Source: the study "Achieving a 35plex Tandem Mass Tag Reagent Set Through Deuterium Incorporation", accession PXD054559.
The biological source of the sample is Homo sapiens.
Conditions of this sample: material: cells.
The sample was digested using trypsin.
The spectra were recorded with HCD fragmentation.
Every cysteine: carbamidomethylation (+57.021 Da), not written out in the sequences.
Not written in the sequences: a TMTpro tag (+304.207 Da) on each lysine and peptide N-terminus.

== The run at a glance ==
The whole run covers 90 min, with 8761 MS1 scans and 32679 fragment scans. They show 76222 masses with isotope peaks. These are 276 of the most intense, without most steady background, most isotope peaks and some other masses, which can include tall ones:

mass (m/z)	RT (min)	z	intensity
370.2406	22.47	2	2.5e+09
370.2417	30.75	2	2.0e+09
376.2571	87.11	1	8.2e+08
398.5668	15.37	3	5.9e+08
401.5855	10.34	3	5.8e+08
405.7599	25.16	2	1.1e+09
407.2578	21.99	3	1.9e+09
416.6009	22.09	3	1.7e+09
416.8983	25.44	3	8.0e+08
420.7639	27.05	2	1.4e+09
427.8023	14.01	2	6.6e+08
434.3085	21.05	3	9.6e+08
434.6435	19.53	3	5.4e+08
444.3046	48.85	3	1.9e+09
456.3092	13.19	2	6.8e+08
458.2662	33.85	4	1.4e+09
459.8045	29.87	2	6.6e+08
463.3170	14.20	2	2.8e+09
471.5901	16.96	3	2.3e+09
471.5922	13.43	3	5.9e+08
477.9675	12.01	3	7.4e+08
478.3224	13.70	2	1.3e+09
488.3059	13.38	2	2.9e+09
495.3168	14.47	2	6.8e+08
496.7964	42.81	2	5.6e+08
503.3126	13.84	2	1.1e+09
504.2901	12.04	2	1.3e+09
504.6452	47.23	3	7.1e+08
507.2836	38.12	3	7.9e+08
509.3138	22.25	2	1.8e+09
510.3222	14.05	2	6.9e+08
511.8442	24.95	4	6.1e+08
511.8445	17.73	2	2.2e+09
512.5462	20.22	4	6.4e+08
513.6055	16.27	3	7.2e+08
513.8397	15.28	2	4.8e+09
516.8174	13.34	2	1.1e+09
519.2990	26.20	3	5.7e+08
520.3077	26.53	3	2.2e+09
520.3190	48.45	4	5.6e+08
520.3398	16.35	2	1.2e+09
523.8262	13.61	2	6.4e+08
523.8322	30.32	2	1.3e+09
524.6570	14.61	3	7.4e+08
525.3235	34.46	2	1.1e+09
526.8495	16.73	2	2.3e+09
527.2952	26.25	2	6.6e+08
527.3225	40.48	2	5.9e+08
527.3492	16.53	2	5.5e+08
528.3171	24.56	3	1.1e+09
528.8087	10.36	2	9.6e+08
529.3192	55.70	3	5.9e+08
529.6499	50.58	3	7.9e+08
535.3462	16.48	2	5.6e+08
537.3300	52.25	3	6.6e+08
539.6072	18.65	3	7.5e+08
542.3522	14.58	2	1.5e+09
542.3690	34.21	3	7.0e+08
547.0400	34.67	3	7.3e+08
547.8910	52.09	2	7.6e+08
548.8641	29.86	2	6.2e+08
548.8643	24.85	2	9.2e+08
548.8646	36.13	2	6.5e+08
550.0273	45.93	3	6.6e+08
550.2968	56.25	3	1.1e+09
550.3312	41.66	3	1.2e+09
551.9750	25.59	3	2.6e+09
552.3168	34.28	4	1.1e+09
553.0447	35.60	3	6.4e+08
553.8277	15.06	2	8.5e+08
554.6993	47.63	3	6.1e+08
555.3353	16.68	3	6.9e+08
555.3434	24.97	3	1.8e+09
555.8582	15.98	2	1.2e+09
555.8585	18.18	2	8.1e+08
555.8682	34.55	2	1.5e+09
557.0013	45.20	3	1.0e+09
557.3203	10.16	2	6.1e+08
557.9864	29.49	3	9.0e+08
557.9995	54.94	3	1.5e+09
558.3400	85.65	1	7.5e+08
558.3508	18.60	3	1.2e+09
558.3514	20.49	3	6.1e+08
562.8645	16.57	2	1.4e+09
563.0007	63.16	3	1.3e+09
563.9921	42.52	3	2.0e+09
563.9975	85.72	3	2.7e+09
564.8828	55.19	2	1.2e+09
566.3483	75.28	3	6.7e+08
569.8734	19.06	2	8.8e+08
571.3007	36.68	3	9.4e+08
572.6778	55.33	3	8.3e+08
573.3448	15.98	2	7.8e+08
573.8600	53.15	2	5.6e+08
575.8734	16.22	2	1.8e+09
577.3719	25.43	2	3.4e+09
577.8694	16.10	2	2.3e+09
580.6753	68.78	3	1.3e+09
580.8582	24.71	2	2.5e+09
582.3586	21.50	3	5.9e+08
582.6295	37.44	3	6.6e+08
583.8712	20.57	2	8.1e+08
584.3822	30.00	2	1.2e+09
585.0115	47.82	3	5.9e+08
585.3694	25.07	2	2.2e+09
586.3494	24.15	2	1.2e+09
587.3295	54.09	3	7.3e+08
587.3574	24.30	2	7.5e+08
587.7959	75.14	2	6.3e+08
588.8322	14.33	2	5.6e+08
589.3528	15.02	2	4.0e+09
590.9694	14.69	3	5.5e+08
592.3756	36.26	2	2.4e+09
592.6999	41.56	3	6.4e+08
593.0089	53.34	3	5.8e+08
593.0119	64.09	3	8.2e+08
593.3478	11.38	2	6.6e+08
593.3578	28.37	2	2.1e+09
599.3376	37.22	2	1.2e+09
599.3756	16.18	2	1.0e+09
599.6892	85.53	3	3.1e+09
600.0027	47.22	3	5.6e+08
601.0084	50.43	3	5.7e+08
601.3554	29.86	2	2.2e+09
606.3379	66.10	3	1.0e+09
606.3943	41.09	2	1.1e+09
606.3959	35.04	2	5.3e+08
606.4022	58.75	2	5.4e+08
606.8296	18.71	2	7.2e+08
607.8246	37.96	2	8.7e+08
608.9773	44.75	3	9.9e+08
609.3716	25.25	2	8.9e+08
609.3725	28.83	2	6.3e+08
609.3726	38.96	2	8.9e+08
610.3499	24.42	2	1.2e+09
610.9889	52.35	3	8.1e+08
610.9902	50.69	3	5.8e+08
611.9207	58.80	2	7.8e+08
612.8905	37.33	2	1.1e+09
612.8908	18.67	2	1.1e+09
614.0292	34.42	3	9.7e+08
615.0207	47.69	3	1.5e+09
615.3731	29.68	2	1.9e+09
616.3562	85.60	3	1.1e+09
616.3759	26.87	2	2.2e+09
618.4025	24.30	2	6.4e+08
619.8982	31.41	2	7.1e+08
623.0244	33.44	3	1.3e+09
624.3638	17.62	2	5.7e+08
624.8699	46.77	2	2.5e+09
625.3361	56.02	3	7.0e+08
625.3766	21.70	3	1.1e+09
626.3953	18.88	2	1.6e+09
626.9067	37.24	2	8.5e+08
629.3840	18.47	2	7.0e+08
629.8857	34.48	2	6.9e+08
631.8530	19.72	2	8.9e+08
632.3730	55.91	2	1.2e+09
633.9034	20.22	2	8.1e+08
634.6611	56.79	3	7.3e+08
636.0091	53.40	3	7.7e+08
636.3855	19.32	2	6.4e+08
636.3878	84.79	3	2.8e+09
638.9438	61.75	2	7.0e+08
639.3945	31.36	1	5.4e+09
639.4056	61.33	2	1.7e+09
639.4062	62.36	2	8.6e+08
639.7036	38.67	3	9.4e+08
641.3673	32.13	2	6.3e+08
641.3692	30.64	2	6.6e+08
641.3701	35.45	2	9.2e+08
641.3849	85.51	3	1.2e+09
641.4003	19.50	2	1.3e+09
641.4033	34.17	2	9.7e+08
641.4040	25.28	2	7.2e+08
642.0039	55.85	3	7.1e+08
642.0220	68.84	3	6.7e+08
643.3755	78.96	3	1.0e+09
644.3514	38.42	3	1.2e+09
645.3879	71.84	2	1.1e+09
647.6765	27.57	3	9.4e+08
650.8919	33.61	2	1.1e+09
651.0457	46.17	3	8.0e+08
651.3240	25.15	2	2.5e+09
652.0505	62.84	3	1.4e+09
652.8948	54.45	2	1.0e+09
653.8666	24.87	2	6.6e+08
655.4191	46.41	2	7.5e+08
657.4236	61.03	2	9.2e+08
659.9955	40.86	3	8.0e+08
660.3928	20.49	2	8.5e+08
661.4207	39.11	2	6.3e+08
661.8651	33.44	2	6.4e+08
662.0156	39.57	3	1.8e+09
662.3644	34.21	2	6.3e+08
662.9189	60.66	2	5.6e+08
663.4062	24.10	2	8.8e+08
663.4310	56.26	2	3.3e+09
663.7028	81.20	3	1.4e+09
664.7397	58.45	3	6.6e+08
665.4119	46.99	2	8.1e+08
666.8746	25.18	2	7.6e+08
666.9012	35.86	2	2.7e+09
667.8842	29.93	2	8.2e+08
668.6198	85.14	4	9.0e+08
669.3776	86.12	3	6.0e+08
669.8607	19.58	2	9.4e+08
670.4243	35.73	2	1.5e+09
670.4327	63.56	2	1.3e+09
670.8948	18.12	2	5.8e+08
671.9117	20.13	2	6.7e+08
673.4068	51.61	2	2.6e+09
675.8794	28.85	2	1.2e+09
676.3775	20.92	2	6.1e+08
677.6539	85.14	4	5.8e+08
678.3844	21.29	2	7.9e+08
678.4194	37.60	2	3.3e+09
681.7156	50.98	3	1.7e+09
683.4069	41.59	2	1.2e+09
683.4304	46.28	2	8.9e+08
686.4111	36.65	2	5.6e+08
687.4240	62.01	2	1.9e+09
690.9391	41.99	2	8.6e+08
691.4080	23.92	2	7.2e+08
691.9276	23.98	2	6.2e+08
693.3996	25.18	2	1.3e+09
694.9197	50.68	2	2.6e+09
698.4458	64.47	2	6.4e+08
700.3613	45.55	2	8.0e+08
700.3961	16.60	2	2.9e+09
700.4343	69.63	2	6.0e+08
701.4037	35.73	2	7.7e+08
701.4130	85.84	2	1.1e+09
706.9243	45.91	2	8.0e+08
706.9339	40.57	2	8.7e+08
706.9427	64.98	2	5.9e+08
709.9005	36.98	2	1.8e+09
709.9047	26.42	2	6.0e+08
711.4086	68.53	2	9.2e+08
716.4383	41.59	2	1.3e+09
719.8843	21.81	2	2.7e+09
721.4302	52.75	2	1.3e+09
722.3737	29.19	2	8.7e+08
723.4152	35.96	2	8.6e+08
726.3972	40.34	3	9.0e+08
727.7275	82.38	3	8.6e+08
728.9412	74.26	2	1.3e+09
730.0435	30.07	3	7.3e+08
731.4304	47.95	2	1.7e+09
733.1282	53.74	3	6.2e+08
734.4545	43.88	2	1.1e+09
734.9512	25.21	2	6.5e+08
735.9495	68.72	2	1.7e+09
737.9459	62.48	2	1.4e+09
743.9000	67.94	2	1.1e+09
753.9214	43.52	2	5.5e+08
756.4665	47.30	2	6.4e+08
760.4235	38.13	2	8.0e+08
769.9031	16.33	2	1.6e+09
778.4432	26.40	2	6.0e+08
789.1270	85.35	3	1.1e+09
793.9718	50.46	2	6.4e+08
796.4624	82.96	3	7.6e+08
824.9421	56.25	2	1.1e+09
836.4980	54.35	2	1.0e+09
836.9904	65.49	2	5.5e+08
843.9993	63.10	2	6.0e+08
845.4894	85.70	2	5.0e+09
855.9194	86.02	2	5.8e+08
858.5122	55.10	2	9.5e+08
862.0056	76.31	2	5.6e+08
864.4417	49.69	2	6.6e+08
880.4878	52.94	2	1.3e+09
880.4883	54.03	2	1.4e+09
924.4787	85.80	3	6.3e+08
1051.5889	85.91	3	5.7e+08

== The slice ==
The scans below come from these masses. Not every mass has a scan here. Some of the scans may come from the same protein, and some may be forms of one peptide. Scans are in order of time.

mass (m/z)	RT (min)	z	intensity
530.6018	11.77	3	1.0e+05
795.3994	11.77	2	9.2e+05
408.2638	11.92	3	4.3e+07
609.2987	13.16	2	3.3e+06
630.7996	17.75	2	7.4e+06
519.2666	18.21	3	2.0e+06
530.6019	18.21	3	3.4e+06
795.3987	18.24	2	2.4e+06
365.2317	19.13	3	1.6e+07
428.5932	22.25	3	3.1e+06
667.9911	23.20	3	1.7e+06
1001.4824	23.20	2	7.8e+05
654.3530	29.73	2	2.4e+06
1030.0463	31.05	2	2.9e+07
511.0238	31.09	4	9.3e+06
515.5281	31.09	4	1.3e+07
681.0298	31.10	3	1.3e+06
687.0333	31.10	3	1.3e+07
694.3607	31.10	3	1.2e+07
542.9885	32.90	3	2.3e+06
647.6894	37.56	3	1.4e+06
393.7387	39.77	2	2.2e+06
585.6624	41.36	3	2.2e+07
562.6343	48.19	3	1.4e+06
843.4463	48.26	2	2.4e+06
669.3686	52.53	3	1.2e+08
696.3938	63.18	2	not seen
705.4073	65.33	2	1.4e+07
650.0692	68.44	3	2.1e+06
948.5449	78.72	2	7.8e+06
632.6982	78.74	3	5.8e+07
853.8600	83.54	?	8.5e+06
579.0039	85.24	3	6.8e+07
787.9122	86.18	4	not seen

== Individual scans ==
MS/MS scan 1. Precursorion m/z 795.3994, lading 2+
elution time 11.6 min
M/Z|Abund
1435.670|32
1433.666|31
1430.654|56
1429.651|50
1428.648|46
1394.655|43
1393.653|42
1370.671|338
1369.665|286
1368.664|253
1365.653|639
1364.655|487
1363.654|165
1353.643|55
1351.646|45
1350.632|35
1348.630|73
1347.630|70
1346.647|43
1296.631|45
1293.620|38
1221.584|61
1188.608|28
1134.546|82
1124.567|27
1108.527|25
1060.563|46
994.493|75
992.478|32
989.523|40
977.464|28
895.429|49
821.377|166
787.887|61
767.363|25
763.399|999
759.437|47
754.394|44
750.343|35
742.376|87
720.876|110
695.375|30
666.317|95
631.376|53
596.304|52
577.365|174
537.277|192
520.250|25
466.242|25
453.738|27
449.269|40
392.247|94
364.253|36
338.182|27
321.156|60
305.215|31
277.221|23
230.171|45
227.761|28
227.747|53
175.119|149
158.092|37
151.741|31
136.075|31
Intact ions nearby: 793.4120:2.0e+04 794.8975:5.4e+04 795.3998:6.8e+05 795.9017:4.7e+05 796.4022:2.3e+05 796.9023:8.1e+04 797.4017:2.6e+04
Ranking: {"SGM(+15.99)VQTEAQYR": 0.99}
Peak identities: prec-CH4SO++ at 763.399, y4 at 537.277, y1 at 175.119, y5 at 666.317, b1 at 392.247, y8 at 994.493, y2-NH3 at 321.156, b4-CH4SO at 631.376, b3 at 596.304, y7 at 895.429, b5-CH4SO at 759.437, b8-CH4SO at 1060.563, b2 at 449.269, b7-CH4SO at 989.523, y1-NH3 at 158.092, a1 at 364.253, y6-NH3 at 750.343, whole tag at 305.215, imm. Y at 136.075, b4 at 695.375, y8-NH3 at 977.464, b8 at 1124.567, y2 at 338.182, y3 at 466.242, y6 at 767.363, y4-NH3 at 520.250

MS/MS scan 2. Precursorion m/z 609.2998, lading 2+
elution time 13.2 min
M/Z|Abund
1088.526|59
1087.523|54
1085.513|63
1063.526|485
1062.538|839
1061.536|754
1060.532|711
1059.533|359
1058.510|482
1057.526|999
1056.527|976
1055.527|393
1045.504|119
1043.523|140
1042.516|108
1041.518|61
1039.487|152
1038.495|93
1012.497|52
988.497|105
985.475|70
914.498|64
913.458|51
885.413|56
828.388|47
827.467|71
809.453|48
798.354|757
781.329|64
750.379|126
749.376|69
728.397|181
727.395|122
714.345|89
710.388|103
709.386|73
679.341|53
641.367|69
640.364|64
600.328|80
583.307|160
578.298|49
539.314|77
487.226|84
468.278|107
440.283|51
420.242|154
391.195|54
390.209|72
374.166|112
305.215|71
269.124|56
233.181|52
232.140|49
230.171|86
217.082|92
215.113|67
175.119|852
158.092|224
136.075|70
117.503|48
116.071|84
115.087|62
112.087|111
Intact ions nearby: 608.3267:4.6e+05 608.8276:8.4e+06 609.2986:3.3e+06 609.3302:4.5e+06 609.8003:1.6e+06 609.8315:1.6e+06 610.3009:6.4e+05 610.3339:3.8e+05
Ranking: {"DYMNGTGR": 0.99}
Peak identities: y1 at 175.119, y7 at 798.354, y1-NH3 at 158.092, b2 at 583.307, b1 at 420.242, imm. R-NH3 at 112.087, b3 at 714.345, y5-NH3 at 487.226, y4 at 390.209, whole tag at 305.215, imm. Y at 136.075, y2-NH3 at 215.113, y7-NH3 at 781.329, b5 at 885.413, y2 at 232.140, b4 at 828.388
Further peaks fit a co-eluting peptide: YATSVSER [z=2] - y3 at 391.195, b2 at 539.314, b3 at 640.364, b4 at 727.395, y7 at 749.376

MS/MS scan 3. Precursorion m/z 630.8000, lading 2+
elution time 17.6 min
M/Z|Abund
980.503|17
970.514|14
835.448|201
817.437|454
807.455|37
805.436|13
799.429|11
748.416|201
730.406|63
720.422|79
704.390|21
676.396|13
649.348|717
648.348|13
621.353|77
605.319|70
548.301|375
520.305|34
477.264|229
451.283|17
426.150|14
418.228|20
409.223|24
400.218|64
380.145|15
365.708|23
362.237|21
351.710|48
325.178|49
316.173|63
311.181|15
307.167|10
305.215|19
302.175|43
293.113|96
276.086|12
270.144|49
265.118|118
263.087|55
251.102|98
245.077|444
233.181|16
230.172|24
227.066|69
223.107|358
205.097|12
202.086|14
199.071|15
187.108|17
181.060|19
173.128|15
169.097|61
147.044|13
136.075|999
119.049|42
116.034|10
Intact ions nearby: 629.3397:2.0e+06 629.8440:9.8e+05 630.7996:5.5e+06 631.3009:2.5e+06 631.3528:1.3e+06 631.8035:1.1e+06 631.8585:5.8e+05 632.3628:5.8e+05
Ranking: {"GDATVSYED": 0.99}
Peak identities: imm. Y at 136.075, b4 at 649.348, b6-H2O at 817.437, y2-H2O at 245.077, b3 at 548.301, SY-CO internal at 223.107, b2 at 477.264, b6 at 835.448, b5 at 748.416, YE-CO internal at 265.118, SY internal at 251.102, YE internal at 293.113, a5 at 720.422, a4 at 621.353, b5-H2O at 730.406, VS-H2O internal at 169.097, y2 at 263.087, a6 at 807.455, a3 at 520.305, b1 at 362.237, whole tag at 305.215, b7-H2O at 980.503, VS internal at 187.108, SYE internal at 380.145, y3 at 426.150, y1-H2O at 116.034

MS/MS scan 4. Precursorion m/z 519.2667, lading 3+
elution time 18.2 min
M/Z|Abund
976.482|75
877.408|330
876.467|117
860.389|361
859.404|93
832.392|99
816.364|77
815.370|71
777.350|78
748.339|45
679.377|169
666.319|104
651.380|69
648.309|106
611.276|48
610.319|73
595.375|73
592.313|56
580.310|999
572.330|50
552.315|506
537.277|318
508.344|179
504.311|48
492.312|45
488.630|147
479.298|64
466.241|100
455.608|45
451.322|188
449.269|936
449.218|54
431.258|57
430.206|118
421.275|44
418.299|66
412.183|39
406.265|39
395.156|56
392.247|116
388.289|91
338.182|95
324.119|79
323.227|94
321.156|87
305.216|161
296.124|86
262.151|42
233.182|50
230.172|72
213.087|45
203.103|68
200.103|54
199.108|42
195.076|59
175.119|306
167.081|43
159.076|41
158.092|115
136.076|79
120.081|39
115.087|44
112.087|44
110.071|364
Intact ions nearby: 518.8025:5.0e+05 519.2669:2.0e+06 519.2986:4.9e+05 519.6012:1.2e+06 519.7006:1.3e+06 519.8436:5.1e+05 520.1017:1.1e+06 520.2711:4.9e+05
Compared with scan 1, the neutral mass is about 34.01 Da lighter. The peaks in common include scan 1's b1, b2, y1, y2, y3, y4 and y5.
Ranking: {"SGMVQT(-18.01)EAQYR": 0.85, "SGMVQTE(-18.01)AQYR": 0.05}
Localization is not certain.
Peak identities for the first candidate: b3 at 580.310, b2 at 449.269, a3 at 552.315, y7-NH3 at 860.389, y7 at 877.408, y4 at 537.277, y1 at 175.119, b4 at 679.377, whole tag at 305.216, y7-H2O++ at 430.206, b1 at 392.247, y1-NH3 at 158.092, y5-H2O at 648.309, y5 at 666.319, y3 at 466.241, y2 at 338.182, y7-H2O at 859.404, y2-NH3 at 321.156, imm. Y at 136.076, y8 at 976.482, a4 at 651.380, T(-18.01)E-H2O internal at 195.076, b2-H2O at 431.258, y3-NH3 at 449.218, AQ internal at 200.103, T(-18.01)E internal at 213.087, imm. R-NH3 at 112.087, a2 at 421.275, QT(-18.01)EA internal at 412.183

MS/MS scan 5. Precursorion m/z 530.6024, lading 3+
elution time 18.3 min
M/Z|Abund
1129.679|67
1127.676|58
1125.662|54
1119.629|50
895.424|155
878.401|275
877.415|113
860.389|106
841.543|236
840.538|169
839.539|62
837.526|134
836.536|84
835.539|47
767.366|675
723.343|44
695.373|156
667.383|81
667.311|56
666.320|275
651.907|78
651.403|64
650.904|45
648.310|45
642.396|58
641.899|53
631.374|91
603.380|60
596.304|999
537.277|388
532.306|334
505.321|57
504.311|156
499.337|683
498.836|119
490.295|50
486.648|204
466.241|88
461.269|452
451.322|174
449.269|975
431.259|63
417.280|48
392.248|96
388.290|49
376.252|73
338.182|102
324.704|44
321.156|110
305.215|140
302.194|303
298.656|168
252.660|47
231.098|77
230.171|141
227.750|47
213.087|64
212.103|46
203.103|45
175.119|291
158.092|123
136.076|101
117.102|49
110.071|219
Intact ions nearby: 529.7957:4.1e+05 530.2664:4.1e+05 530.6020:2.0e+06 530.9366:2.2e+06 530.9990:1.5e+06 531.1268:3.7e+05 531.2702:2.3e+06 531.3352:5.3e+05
The same neutral mass as scan 1, in a different charge state, but 7 min later. The peaks in common include scan 1's b4, y1, y2, y3, y4, y5, y6 and y7.
Ranking: {"SGM(+15.99)VQTEAQYR": 0.99}
Peak identities: b3 at 596.304, b2 at 449.269, y6 at 767.366, y4 at 537.277, b3-CH4SO at 532.306, y1 at 175.119, y5 at 666.320, y7-NH3 at 878.401, b4 at 695.373, y7 at 895.424, whole tag at 305.215, y1-NH3 at 158.092, y7-H2O at 877.415, y2-NH3 at 321.156, y2 at 338.182, imm. Y at 136.076, b1 at 392.248, b4-CH4SO at 631.374, y3 at 466.241, TE internal at 231.098, TE-H2O internal at 213.087, b2-H2O at 431.259, TE-CO internal at 203.103, y5-H2O at 648.310

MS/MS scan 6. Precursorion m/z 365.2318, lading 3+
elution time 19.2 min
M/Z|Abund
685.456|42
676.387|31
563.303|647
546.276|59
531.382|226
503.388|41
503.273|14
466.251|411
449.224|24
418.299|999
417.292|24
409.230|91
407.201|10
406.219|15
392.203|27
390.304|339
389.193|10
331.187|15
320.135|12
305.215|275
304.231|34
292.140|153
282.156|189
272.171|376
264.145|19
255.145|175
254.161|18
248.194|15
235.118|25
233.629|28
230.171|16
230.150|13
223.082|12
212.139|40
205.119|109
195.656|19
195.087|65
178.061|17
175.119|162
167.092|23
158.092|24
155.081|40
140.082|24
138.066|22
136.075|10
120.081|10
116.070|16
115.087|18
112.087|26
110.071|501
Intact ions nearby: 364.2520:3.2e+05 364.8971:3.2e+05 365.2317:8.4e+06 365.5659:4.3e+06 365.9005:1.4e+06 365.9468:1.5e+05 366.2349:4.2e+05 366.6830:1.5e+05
Ranking: {"LLPGHPR": 0.99}
Peak identities: b1 at 418.299, y5 at 563.303, imm. H at 110.071, y4 at 466.251, y2 at 272.171, a1 at 390.304, whole tag at 305.215, b2 at 531.382, y5++ at 282.156, y2-NH3 at 255.145, y1 at 175.119, PGH internal at 292.140, y3++ at 205.119, y3 at 409.230, GH internal at 195.087, y5-NH3 at 546.276, b4 at 685.456, a2 at 503.388, PG internal at 155.081, y6 at 676.387, y4++ at 233.629, y3-NH3 at 392.203, imm. R-NH3 at 112.087, HP internal at 235.118, y1-NH3 at 158.092, y4-NH3 at 449.224, GH-CO internal at 167.092, y2-H2O at 254.161, PGHP internal at 389.193

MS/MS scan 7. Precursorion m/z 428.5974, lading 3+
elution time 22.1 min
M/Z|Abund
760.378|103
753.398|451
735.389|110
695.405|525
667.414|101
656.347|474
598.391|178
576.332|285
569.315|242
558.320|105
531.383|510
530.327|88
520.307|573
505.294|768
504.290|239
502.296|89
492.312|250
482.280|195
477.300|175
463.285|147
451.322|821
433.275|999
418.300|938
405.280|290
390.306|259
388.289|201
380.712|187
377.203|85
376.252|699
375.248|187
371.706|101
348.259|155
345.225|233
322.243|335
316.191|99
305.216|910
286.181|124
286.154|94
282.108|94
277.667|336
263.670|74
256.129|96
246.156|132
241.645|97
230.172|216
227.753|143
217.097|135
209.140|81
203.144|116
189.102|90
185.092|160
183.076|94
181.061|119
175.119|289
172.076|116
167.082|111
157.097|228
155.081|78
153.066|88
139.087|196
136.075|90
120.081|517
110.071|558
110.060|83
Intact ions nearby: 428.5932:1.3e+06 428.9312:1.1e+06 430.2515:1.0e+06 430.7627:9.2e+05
Ranking: {"LLPSSHVAR": 0.99}
Peak identities: b1 at 418.300, whole tag at 305.216, imm. H at 110.071, b2 at 531.383, y6 at 656.347, y7 at 753.398, y1 at 175.119, a1 at 390.306, y5 at 569.315, y3 at 345.225, y4 at 482.280, y2 at 246.156, y7-H2O at 735.389, y4++ at 241.645, y7++ at 377.203

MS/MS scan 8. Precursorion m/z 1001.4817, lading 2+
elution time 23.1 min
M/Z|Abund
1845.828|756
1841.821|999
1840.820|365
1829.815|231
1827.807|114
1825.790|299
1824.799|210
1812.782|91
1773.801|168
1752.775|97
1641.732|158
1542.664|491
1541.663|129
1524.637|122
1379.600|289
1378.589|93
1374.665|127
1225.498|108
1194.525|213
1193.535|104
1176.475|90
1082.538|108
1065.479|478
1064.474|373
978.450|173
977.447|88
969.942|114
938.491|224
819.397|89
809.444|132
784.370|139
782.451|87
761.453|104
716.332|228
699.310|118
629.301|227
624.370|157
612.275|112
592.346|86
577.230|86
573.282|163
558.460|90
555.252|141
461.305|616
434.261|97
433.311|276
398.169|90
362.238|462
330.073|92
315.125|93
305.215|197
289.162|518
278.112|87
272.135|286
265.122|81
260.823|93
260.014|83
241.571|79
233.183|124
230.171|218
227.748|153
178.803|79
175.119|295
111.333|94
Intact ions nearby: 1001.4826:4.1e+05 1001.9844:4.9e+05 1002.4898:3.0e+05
Ranking: {"GVYGQESGGFSGPGENR": 0.99}
Peak identities: b2 at 461.305, y2 at 289.162, y11 M+1 at 1065.479, b1 at 362.238, y11 at 1064.474, y1 at 175.119, y2-NH3 at 272.135, a2 at 433.311, y7 at 716.332, y6 at 629.301, b6 at 938.491, whole tag at 305.215, b3 at 624.370, y5-NH3 at 555.252, b5 at 809.444, y15 at 1541.663, y15-NH3 at 1524.637, y7-NH3 at 699.310, y6-NH3 at 612.275, b8 at 1082.538, y12 at 1193.535, y14 at 1378.589, PGEN internal at 398.169, y10 at 977.447

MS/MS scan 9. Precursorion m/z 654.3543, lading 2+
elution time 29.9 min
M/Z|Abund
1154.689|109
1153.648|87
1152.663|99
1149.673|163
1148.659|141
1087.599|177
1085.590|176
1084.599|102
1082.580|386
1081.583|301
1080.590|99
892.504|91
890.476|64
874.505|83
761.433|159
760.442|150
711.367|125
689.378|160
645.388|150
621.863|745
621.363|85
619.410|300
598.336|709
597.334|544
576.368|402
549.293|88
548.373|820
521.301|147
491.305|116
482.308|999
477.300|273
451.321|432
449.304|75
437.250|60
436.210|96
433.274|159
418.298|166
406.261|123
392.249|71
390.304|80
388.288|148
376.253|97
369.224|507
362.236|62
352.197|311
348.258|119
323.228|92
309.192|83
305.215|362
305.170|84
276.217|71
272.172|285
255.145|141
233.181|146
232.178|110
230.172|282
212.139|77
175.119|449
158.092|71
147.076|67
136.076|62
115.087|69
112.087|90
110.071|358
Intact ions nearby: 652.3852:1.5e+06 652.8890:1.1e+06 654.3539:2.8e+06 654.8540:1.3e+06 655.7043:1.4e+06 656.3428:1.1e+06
Ranking: not identified

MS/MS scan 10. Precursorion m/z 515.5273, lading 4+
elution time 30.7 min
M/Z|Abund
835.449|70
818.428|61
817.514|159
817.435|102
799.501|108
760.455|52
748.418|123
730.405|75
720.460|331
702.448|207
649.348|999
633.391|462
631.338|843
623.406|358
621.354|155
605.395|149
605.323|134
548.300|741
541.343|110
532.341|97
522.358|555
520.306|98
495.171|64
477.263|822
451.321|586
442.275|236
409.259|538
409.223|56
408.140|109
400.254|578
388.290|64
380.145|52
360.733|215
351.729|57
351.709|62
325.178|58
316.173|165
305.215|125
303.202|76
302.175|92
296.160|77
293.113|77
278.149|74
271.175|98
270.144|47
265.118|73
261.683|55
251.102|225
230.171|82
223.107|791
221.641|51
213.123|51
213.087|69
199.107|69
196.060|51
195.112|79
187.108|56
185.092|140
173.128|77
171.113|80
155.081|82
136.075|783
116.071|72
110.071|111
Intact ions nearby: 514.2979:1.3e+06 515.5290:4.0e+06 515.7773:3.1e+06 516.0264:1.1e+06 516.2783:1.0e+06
Compared with scan 3, the neutral mass is about 798.49 Da heavier. Recurring here: scan 3's b2, b3, b4, b5 and b6.
Ranking: {"GDATVSYEDPPTAK": 0.99}
Peak identities: b4 at 649.348, b4-H2O at 631.338, b2 at 477.263, SY-CO internal at 223.107, imm. Y at 136.075, b3 at 548.300, y1 at 451.321, y5-H2O++ at 400.254, y2 at 522.358, y5++ at 409.259, y3 at 623.406, y4 at 720.460, SY internal at 251.102, y4++ at 360.733, y4-H2O at 702.448, y5 at 817.514, a4 at 621.354, y3-H2O at 605.395, DP-CO internal at 185.092, whole tag at 305.215, b5 at 748.418, YED internal at 408.140, y5-H2O at 799.501, b6-H2O at 817.435, a3 at 520.306, PT-CO internal at 171.113, PP internal at 195.112, PPT internal at 296.160, YE internal at 293.113, y3-H2O++ at 303.202, b5-H2O at 730.405, PPT-H2O internal at 278.149, YE-CO internal at 265.118, b6 at 835.449, DP internal at 213.087, PT internal at 199.107, SYED internal at 495.171, y4-H2O++ at 351.729, VS internal at 187.108, y2++ at 261.683, SYE internal at 380.145, PTA internal at 270.144

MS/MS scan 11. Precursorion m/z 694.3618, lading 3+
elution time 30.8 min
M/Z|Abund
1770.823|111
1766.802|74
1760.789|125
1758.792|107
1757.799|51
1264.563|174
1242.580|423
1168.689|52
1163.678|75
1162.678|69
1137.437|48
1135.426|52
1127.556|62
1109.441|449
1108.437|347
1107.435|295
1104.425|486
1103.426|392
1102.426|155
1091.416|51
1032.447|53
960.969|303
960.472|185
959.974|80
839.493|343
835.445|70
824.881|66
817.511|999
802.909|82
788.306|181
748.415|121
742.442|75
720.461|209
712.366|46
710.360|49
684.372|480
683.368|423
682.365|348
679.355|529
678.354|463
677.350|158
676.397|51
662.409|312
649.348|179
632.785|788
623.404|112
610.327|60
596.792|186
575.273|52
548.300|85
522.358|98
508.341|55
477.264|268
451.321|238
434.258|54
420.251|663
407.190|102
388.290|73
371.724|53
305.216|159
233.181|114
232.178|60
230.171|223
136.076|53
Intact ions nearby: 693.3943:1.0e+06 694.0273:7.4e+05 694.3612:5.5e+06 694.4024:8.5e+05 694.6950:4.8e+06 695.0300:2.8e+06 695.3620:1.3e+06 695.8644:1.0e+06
Ranking: none found

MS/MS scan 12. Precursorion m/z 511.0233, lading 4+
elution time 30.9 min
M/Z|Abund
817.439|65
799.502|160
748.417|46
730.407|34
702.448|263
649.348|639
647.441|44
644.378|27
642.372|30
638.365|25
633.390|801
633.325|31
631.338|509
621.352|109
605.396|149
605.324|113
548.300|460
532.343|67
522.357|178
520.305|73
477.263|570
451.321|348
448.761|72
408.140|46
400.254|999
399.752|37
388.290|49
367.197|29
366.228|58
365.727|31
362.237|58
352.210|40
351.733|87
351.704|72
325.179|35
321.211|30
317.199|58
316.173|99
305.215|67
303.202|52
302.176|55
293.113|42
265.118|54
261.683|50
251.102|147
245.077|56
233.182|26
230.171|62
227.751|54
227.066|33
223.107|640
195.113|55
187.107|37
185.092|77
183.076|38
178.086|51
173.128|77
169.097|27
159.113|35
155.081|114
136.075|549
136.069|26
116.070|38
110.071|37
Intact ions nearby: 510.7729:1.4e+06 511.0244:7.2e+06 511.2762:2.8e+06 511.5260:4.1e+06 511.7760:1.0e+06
Relative to scan 10, this peptide measures about 18.02 Da lighter. The peaks in common include scan 10's b2, b3, b4, b5, y1, y2 and y2++. Shifted by that mass, divided by the ion's charge: scan 10's y3 to 605.396, y4 to 702.448, y5 to 799.502, y5++ to 400.254.
Ranking: {"GDATVSYEDPPT(-18.01)AK": 0.90}
Peak identities: y5++ at 400.254, SY-CO internal at 223.107, b4 at 649.348, b2 at 477.263, imm. Y at 136.075, b4-H2O at 631.338, b3 at 548.300, y1 at 451.321, y4 at 702.448, y2 at 522.357, y5 at 799.502, y3 at 605.396, SY internal at 251.102, T(-18.01)A internal at 155.081, a4 at 621.352, a3 at 520.305, y6-H2O++ at 448.761, whole tag at 305.215, b6-H2O at 817.439, b1 at 362.237, ED internal at 245.077, PP internal at 195.113, YE-CO internal at 265.118, y3++ at 303.202, y2++ at 261.683, YED internal at 408.140, b5 at 748.417, YE internal at 293.113, VS internal at 187.107, VS-CO internal at 159.113, b5-H2O at 730.407, ED-H2O internal at 227.066, VS-H2O internal at 169.097

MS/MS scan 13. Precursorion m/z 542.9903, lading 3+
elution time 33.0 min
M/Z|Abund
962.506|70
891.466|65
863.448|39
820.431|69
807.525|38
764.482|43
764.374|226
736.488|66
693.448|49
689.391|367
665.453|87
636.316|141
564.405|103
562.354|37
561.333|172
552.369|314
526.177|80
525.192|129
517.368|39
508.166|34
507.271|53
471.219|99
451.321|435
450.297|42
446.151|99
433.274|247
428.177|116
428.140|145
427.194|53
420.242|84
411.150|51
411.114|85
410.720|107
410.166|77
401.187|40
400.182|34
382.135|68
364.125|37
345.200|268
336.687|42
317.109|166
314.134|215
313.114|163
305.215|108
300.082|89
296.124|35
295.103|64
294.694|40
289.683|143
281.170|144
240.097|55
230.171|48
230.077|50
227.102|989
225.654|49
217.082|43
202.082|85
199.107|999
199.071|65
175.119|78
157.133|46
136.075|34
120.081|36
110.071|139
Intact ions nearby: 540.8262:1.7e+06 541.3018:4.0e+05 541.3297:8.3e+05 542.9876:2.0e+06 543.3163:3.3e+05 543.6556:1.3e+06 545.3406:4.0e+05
Ranking: {"QQQMAALTK": 0.99}
Peak identities: y1 at 451.321, b3 at 689.391, y2 at 552.369, b1 at 433.274, b2 at 561.333, whole tag at 305.215, y3 at 665.453, b6 at 962.506, b4 at 820.431, y4 at 736.488, b5 at 891.466, y5 at 807.525

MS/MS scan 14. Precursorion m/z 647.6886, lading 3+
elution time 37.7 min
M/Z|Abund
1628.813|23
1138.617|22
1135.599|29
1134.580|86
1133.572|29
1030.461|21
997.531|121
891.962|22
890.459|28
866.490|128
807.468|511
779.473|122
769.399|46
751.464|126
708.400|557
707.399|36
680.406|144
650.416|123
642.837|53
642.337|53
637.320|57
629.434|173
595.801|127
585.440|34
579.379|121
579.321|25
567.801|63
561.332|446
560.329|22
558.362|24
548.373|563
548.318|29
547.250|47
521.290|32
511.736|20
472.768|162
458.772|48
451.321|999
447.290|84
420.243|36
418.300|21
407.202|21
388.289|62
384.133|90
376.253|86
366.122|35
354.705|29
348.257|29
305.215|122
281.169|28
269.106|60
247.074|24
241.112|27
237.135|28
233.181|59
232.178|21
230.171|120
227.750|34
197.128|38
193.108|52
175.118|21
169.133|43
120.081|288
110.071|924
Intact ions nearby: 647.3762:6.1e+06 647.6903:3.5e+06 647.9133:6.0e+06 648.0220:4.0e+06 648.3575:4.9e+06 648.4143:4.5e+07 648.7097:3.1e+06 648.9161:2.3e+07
Ranking: {"AANFVHMDTAQK": 0.99}
Peak identities: y1 at 451.321, imm. H at 110.071, b4 at 708.400, b5 at 807.468, b3 at 561.332, imm. F at 120.081, b6++ at 472.768, a4 at 680.406, y5 at 866.490, b8++ at 595.801, y4 at 751.464, y3 at 650.416, whole tag at 305.215, a5 at 779.473, y6 at 997.531, y2 at 579.379, HMD internal at 384.133, b1 at 376.253, b2 at 447.290, y7++ at 567.801, HM internal at 269.106, b9-H2O++ at 637.320, a1 at 348.257, VH internal at 237.135, HM-CO internal at 241.112, MD internal at 247.074

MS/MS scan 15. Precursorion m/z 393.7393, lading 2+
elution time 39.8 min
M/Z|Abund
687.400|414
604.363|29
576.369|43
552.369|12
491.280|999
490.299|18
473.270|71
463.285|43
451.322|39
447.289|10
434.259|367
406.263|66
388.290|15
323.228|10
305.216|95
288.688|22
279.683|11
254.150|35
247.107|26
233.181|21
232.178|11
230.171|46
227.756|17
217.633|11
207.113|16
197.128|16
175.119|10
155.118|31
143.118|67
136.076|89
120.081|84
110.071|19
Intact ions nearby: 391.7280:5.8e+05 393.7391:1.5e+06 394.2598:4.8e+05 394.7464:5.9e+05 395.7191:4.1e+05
Ranking: unidentified

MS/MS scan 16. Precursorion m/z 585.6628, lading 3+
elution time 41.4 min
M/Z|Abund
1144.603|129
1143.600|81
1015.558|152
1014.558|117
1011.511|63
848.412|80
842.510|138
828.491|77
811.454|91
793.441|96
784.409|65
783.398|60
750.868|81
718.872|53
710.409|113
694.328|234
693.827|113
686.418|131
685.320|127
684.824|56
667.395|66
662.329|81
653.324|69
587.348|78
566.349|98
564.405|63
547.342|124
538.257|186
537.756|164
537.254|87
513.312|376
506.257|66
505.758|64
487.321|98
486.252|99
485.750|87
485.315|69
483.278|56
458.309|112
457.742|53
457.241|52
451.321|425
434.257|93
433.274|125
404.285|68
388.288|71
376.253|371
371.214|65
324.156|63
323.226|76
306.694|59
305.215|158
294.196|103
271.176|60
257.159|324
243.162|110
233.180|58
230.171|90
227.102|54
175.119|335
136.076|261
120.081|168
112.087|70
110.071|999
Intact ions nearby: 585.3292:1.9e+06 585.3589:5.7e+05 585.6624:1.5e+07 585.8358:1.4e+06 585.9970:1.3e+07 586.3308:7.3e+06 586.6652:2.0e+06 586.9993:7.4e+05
Ranking: {"AHVEGDGVVEGIIR": 0.99}
Peak identities: imm. H at 110.071, b2 at 513.312, b1 at 376.253, y1 at 175.119, b2++ at 257.159, whole tag at 305.215, y8 at 842.510, y6 at 686.418, y10 at 1014.558, y4 at 458.309, b7++ M+1 at 486.252, b7++ at 485.750, y11 at 1143.600, y5 at 587.348, imm. R-NH3 at 112.087, a2 at 485.315, b4++ at 371.214, y2-NH3 at 271.176, b3++ at 306.694, b6++ M+1 at 457.742, b6++ at 457.241

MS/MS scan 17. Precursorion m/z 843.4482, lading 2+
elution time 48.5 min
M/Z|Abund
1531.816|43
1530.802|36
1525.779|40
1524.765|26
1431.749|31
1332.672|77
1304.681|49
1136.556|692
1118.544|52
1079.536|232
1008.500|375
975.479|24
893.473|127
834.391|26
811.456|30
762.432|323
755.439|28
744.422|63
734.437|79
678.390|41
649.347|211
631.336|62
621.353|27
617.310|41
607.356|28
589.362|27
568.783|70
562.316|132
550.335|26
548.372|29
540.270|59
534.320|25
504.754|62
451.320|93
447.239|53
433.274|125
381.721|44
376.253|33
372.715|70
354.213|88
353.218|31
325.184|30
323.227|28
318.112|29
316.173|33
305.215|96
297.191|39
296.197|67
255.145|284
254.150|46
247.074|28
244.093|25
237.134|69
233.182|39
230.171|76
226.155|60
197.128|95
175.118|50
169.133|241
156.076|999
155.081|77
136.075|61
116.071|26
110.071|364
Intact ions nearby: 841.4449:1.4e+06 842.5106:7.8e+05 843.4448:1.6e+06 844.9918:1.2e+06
Ranking: {"QESIMDAGPVVVH": 0.99}
Peak identities: y1 at 156.076, b8 at 1136.556, b6 at 1008.500, imm. H at 110.071, b4 at 762.432, y2 at 255.145, PV-CO internal at 169.133, b7 at 1079.536, b3 at 649.347, b2 at 562.316, b5 at 893.473, b1 at 433.274, whole tag at 305.215, PV internal at 197.128, y3 at 354.213, a4 at 734.437, b10 at 1332.672, GP internal at 155.081, y2-H2O at 237.134, PVV internal at 296.197, b4-H2O at 744.422, b3-H2O at 631.336, b8-H2O at 1118.544, a10 at 1304.681, GPV internal at 254.150, b12 M+1 at 1531.816, y7 at 678.390, b12 at 1530.802, GPVV internal at 353.218, b11 at 1431.749, MDA internal at 318.112, y6 at 607.356, MD internal at 247.074, a3 at 621.353, y5 at 550.335, DAG internal at 244.093, a2 at 534.320

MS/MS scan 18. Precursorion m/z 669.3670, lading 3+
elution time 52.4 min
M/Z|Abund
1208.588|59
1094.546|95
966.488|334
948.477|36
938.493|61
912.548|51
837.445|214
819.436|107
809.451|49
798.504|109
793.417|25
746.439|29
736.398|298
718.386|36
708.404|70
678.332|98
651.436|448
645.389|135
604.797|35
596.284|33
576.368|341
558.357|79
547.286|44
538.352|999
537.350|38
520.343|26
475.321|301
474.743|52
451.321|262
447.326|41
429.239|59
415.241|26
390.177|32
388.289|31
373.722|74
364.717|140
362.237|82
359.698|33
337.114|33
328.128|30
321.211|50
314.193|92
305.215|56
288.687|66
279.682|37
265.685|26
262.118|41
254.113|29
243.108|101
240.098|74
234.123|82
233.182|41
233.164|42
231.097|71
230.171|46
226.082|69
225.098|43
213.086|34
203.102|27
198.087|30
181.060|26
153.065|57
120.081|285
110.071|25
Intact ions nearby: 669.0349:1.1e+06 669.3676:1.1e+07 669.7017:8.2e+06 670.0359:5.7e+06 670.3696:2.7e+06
Ranking: {"GLTCTEQNFISK": 0.99}
Peak identities: y2 at 538.352, y3 at 651.436, b3 at 576.368, b6 at 966.488, b2 at 475.321, b4 at 736.398, imm. F at 120.081, y1 at 451.321, b5 at 837.445, y4 at 798.504, b5-H2O at 819.436, QN internal at 243.108, b7 at 1094.546, NF-CO internal at 234.123, b1 at 362.237, b3-H2O at 558.357, TE internal at 231.097, a4 at 708.404, a6 at 938.493, b8 at 1208.588, whole tag at 305.215, y5 at 912.548, a5 at 809.451, NF internal at 262.118, a2 at 447.326, b4-H2O at 718.386, b6-H2O at 948.477, TE-H2O internal at 213.086, QNF internal at 390.177, TE-CO internal at 203.102, y2-H2O at 520.343

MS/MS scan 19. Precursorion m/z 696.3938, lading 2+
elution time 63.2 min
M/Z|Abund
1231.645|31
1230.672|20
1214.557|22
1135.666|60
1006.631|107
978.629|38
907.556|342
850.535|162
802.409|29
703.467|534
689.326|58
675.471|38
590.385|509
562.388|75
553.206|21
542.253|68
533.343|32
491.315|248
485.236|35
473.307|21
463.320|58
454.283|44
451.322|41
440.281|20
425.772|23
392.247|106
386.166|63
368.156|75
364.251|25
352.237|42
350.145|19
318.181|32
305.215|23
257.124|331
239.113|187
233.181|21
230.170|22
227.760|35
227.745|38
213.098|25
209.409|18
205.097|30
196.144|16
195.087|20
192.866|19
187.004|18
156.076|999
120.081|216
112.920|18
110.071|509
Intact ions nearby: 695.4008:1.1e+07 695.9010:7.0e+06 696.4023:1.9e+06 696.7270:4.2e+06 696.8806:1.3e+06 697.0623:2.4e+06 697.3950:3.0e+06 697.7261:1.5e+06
Ranking: {"SVVLFGVETH": 0.99}
Peak identities: y1 at 156.076, b4 at 703.467, imm. H at 110.071, b3 at 590.385, b6 at 907.556, y2 at 257.124, b2 at 491.315, imm. F at 120.081, y2-H2O at 239.113, b5 at 850.535, b7 at 1006.631, b1 at 392.247, a3 at 562.388, y3-H2O at 368.156, y5 at 542.253, y3 at 386.166, b8 at 1135.666, y6 at 689.326, a2 at 463.320, a7 at 978.629, a4 at 675.471, y4 at 485.236, LFG internal at 318.181, FG internal at 205.097, y7 at 802.409, a1 at 364.251, whole tag at 305.215, b2-H2O at 473.307

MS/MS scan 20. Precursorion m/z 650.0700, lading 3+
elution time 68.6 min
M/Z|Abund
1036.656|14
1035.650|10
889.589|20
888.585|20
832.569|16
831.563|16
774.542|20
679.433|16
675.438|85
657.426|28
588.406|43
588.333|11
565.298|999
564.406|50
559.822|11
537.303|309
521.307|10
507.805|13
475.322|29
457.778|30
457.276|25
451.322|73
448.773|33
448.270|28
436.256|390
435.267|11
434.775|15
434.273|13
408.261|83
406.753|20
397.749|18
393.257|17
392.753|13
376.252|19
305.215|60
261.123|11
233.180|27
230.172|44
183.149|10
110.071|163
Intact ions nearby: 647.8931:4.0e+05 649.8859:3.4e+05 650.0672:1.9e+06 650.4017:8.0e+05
Ranking: {"AVLSHTFGGPLLK": 0.99}
Peak identities: imm. H at 110.071, b4 at 675.438, y1 at 451.322, whole tag at 305.215, y2 at 564.406, b3 at 588.406, b2 at 475.322, b6-H2O++ at 448.270, b4-H2O at 657.426, b6++ at 457.276, y6 M+1 at 889.589, y6 at 888.585, b5++ at 406.753, y4 at 774.542, b1 at 376.252, b5-H2O++ at 397.749, y5 M+1 at 832.569, y5 at 831.563, y7 at 1035.650

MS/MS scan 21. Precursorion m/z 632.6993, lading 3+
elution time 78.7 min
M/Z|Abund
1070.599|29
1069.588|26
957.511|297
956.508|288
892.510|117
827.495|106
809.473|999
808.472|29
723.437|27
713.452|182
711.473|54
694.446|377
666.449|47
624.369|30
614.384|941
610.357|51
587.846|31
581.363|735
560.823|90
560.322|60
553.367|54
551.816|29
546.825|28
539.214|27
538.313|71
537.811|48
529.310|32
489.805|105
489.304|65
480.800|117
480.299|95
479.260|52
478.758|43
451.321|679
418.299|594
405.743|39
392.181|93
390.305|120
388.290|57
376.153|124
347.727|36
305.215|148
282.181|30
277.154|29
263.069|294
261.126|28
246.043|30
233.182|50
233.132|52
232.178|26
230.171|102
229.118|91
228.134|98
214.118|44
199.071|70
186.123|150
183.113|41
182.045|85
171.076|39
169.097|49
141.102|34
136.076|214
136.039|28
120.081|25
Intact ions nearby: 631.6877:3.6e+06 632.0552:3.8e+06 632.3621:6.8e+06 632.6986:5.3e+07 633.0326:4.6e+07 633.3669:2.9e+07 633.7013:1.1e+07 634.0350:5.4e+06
Ranking: {"IYLDM(+15.99)LNVYK": 0.99}
Peak identities: b4 at 809.473, y2 at 614.384, b2 at 581.363, y1 at 451.321, b1 at 418.299, b3 at 694.446, b5 M+1 at 957.511, DM(+15.99) internal at 263.069, b5 at 956.508, imm. Y at 136.076, y3 at 713.452, NV-CO internal at 186.123, whole tag at 305.215, LDM(+15.99) internal at 376.153, a1 at 390.305, b5-CH4SO at 892.510, y4 at 827.495, LN internal at 228.134, YLD internal at 392.181, LD internal at 229.118, a2 at 553.367, M(+15.99)L-CO internal at 233.132, a3 at 666.449, NV internal at 214.118, b6 M+1 at 1070.599, YL internal at 277.154, M(+15.99)L internal at 261.126, YLDM(+15.99) internal at 539.214, b6 at 1069.588

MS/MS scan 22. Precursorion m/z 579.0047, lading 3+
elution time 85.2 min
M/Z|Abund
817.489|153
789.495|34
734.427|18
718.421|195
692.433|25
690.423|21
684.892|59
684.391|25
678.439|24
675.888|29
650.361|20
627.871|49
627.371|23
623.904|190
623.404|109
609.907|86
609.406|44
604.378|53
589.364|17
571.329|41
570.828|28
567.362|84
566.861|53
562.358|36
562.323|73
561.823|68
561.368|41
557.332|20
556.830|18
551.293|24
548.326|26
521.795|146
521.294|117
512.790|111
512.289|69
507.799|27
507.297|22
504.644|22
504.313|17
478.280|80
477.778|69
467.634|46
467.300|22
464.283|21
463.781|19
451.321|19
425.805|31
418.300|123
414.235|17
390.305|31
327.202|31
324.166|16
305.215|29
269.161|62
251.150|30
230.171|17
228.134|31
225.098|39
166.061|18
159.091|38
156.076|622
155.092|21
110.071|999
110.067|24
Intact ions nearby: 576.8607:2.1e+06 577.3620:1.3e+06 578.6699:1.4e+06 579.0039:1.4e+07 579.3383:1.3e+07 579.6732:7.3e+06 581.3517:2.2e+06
Ranking: {"IWNVHSVLNVLH": 0.99}
Peak identities: imm. H at 110.071, y1 at 156.076, b3 at 718.421, b4 at 817.489, b6++ M+1 at 521.795, b1 at 418.300, b6++ at 521.294, b5++ M+1 at 478.280, b7-H2O++ M+1 at 562.323, b5++ at 477.778, b6-H2O++ at 512.289, b7-H2O++ at 561.823, y2 at 269.161, b2 at 604.378, HS internal at 225.098, imm. W at 159.091, a4 at 789.495, VLN internal at 327.202, LN internal at 228.134, a1 at 390.305, y2-H2O at 251.150, whole tag at 305.215, b7++ at 570.828, b9++ at 684.391, b8++ at 627.371, a3 at 690.423, SVLN internal at 414.235, VHS internal at 324.166

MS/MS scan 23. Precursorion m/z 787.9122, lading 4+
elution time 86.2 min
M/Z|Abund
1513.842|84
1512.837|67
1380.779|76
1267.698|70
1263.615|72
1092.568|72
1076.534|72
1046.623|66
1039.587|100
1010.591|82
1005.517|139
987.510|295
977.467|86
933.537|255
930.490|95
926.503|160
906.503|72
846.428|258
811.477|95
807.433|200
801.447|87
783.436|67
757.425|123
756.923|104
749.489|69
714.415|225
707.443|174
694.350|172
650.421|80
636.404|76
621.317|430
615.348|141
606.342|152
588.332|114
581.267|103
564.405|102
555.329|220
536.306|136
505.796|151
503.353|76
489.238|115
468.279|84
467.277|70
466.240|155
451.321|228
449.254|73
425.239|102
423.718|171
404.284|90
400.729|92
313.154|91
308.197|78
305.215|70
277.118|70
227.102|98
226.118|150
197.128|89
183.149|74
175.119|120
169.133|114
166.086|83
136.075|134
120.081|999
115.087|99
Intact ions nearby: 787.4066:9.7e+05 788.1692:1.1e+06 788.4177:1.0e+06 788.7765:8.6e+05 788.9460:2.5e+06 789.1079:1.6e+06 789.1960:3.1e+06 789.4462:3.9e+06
Ranking: {"SNDPQMVAENFVPPLLDAVLIDYQR": 0.99}
Peak identities: imm. F at 120.081, b3 at 621.317, b5 at 846.428, y6 at 807.433, y5 at 694.350, y3 at 466.240, PPLLD internal at 536.306, imm. Y at 136.075, y13++ M+1 at 757.425, y1 at 175.119, y13++ at 756.923, y4 at 581.267, b6 at 977.467, y13 M+1 at 1513.842, PPL internal at 308.197, y7 at 906.503, y9 at 1092.568, b7 at 1076.534, whole tag at 305.215, y13 at 1512.837

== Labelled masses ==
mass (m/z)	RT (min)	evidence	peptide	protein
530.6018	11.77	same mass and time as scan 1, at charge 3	SGM(+15.99)VQTEAQYR	PTPN11
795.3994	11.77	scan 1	SGM(+15.99)VQTEAQYR	PTPN11
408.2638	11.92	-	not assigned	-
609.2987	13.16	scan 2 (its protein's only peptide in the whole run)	DYMNGTGR	NMNAT1 (rests on one peptide)
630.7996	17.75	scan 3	GDATVSYED	EWSR1
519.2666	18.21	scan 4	SGMVQT(-18.01)EAQYR (site uncertain)	PTPN11
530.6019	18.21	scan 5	SGM(+15.99)VQTEAQYR	PTPN11
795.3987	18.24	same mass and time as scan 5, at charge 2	SGM(+15.99)VQTEAQYR	PTPN11
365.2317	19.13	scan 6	LLPGHPR	SMCHD1
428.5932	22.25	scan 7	LLPSSHVAR	SMCHD1
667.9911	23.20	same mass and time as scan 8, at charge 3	GVYGQESGGFSGPGENR	EWSR1
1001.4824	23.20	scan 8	GVYGQESGGFSGPGENR	EWSR1
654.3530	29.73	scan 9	not assigned	-
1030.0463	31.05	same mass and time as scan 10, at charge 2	GDATVSYEDPPTAK	EWSR1
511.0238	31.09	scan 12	GDATVSYEDPPT(-18.01)AK	EWSR1
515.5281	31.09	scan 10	GDATVSYEDPPTAK	EWSR1
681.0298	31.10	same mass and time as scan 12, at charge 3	GDATVSYEDPPT(-18.01)AK	EWSR1
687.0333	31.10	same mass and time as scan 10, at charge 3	GDATVSYEDPPTAK	EWSR1
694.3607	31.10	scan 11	not assigned	-
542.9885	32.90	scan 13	QQQMAALTK	SMCHD1
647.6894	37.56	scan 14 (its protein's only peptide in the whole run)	AANFVHMDTAQK	CAMK4 (rests on one peptide)
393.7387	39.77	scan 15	not assigned	-
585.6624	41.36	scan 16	AHVEGDGVVEGIIR	SMCHD1
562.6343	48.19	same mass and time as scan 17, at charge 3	QESIMDAGPVVVH	PTPN11
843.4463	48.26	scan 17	QESIMDAGPVVVH	PTPN11
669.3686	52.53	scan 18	GLTCTEQNFISK	ESD
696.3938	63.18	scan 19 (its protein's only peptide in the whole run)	SVVLFGVETH	ISOC1 (rests on one peptide)
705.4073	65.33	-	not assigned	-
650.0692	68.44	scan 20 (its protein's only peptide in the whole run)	AVLSHTFGGPLLK	ZNF385A (rests on one peptide)
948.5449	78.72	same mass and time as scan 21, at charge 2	IYLDM(+15.99)LNVYK	XPO1
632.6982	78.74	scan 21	IYLDM(+15.99)LNVYK	XPO1
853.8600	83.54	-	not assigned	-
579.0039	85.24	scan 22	IWNVHSVLNVLH	EIF3L
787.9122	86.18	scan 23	SNDPQMVAENFVPPLLDAVLIDYQR	XPO1

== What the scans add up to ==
- Scans 1, 4, 5 and 17: 2 peptides of Tyrosine-protein phosphatase non-receptor type 11 (PTPN11, Q06124). These scans cover residues 446-458 and 502-512 of its 593 residues.
- Scans 3, 8, 10 and 12: 3 peptides of RNA-binding protein EWS (EWSR1, Q01844). These scans cover residues 276-292 and 411-424 of its 656 residues.
- Scans 6, 7, 13 and 16: 4 peptides of Structural maintenance of chromosomes flexible hinge domain-containing protein 1 (SMCHD1, A6NHR9). These scans cover residues 415-428, 922-928, 1030-1038 and 1620-1628 of its 2005 residues.
- Scans 21 and 23: 2 peptides of Exportin-1 (XPO1, O14980). These scans cover residues 713-722 and 766-790 of its 1071 residues.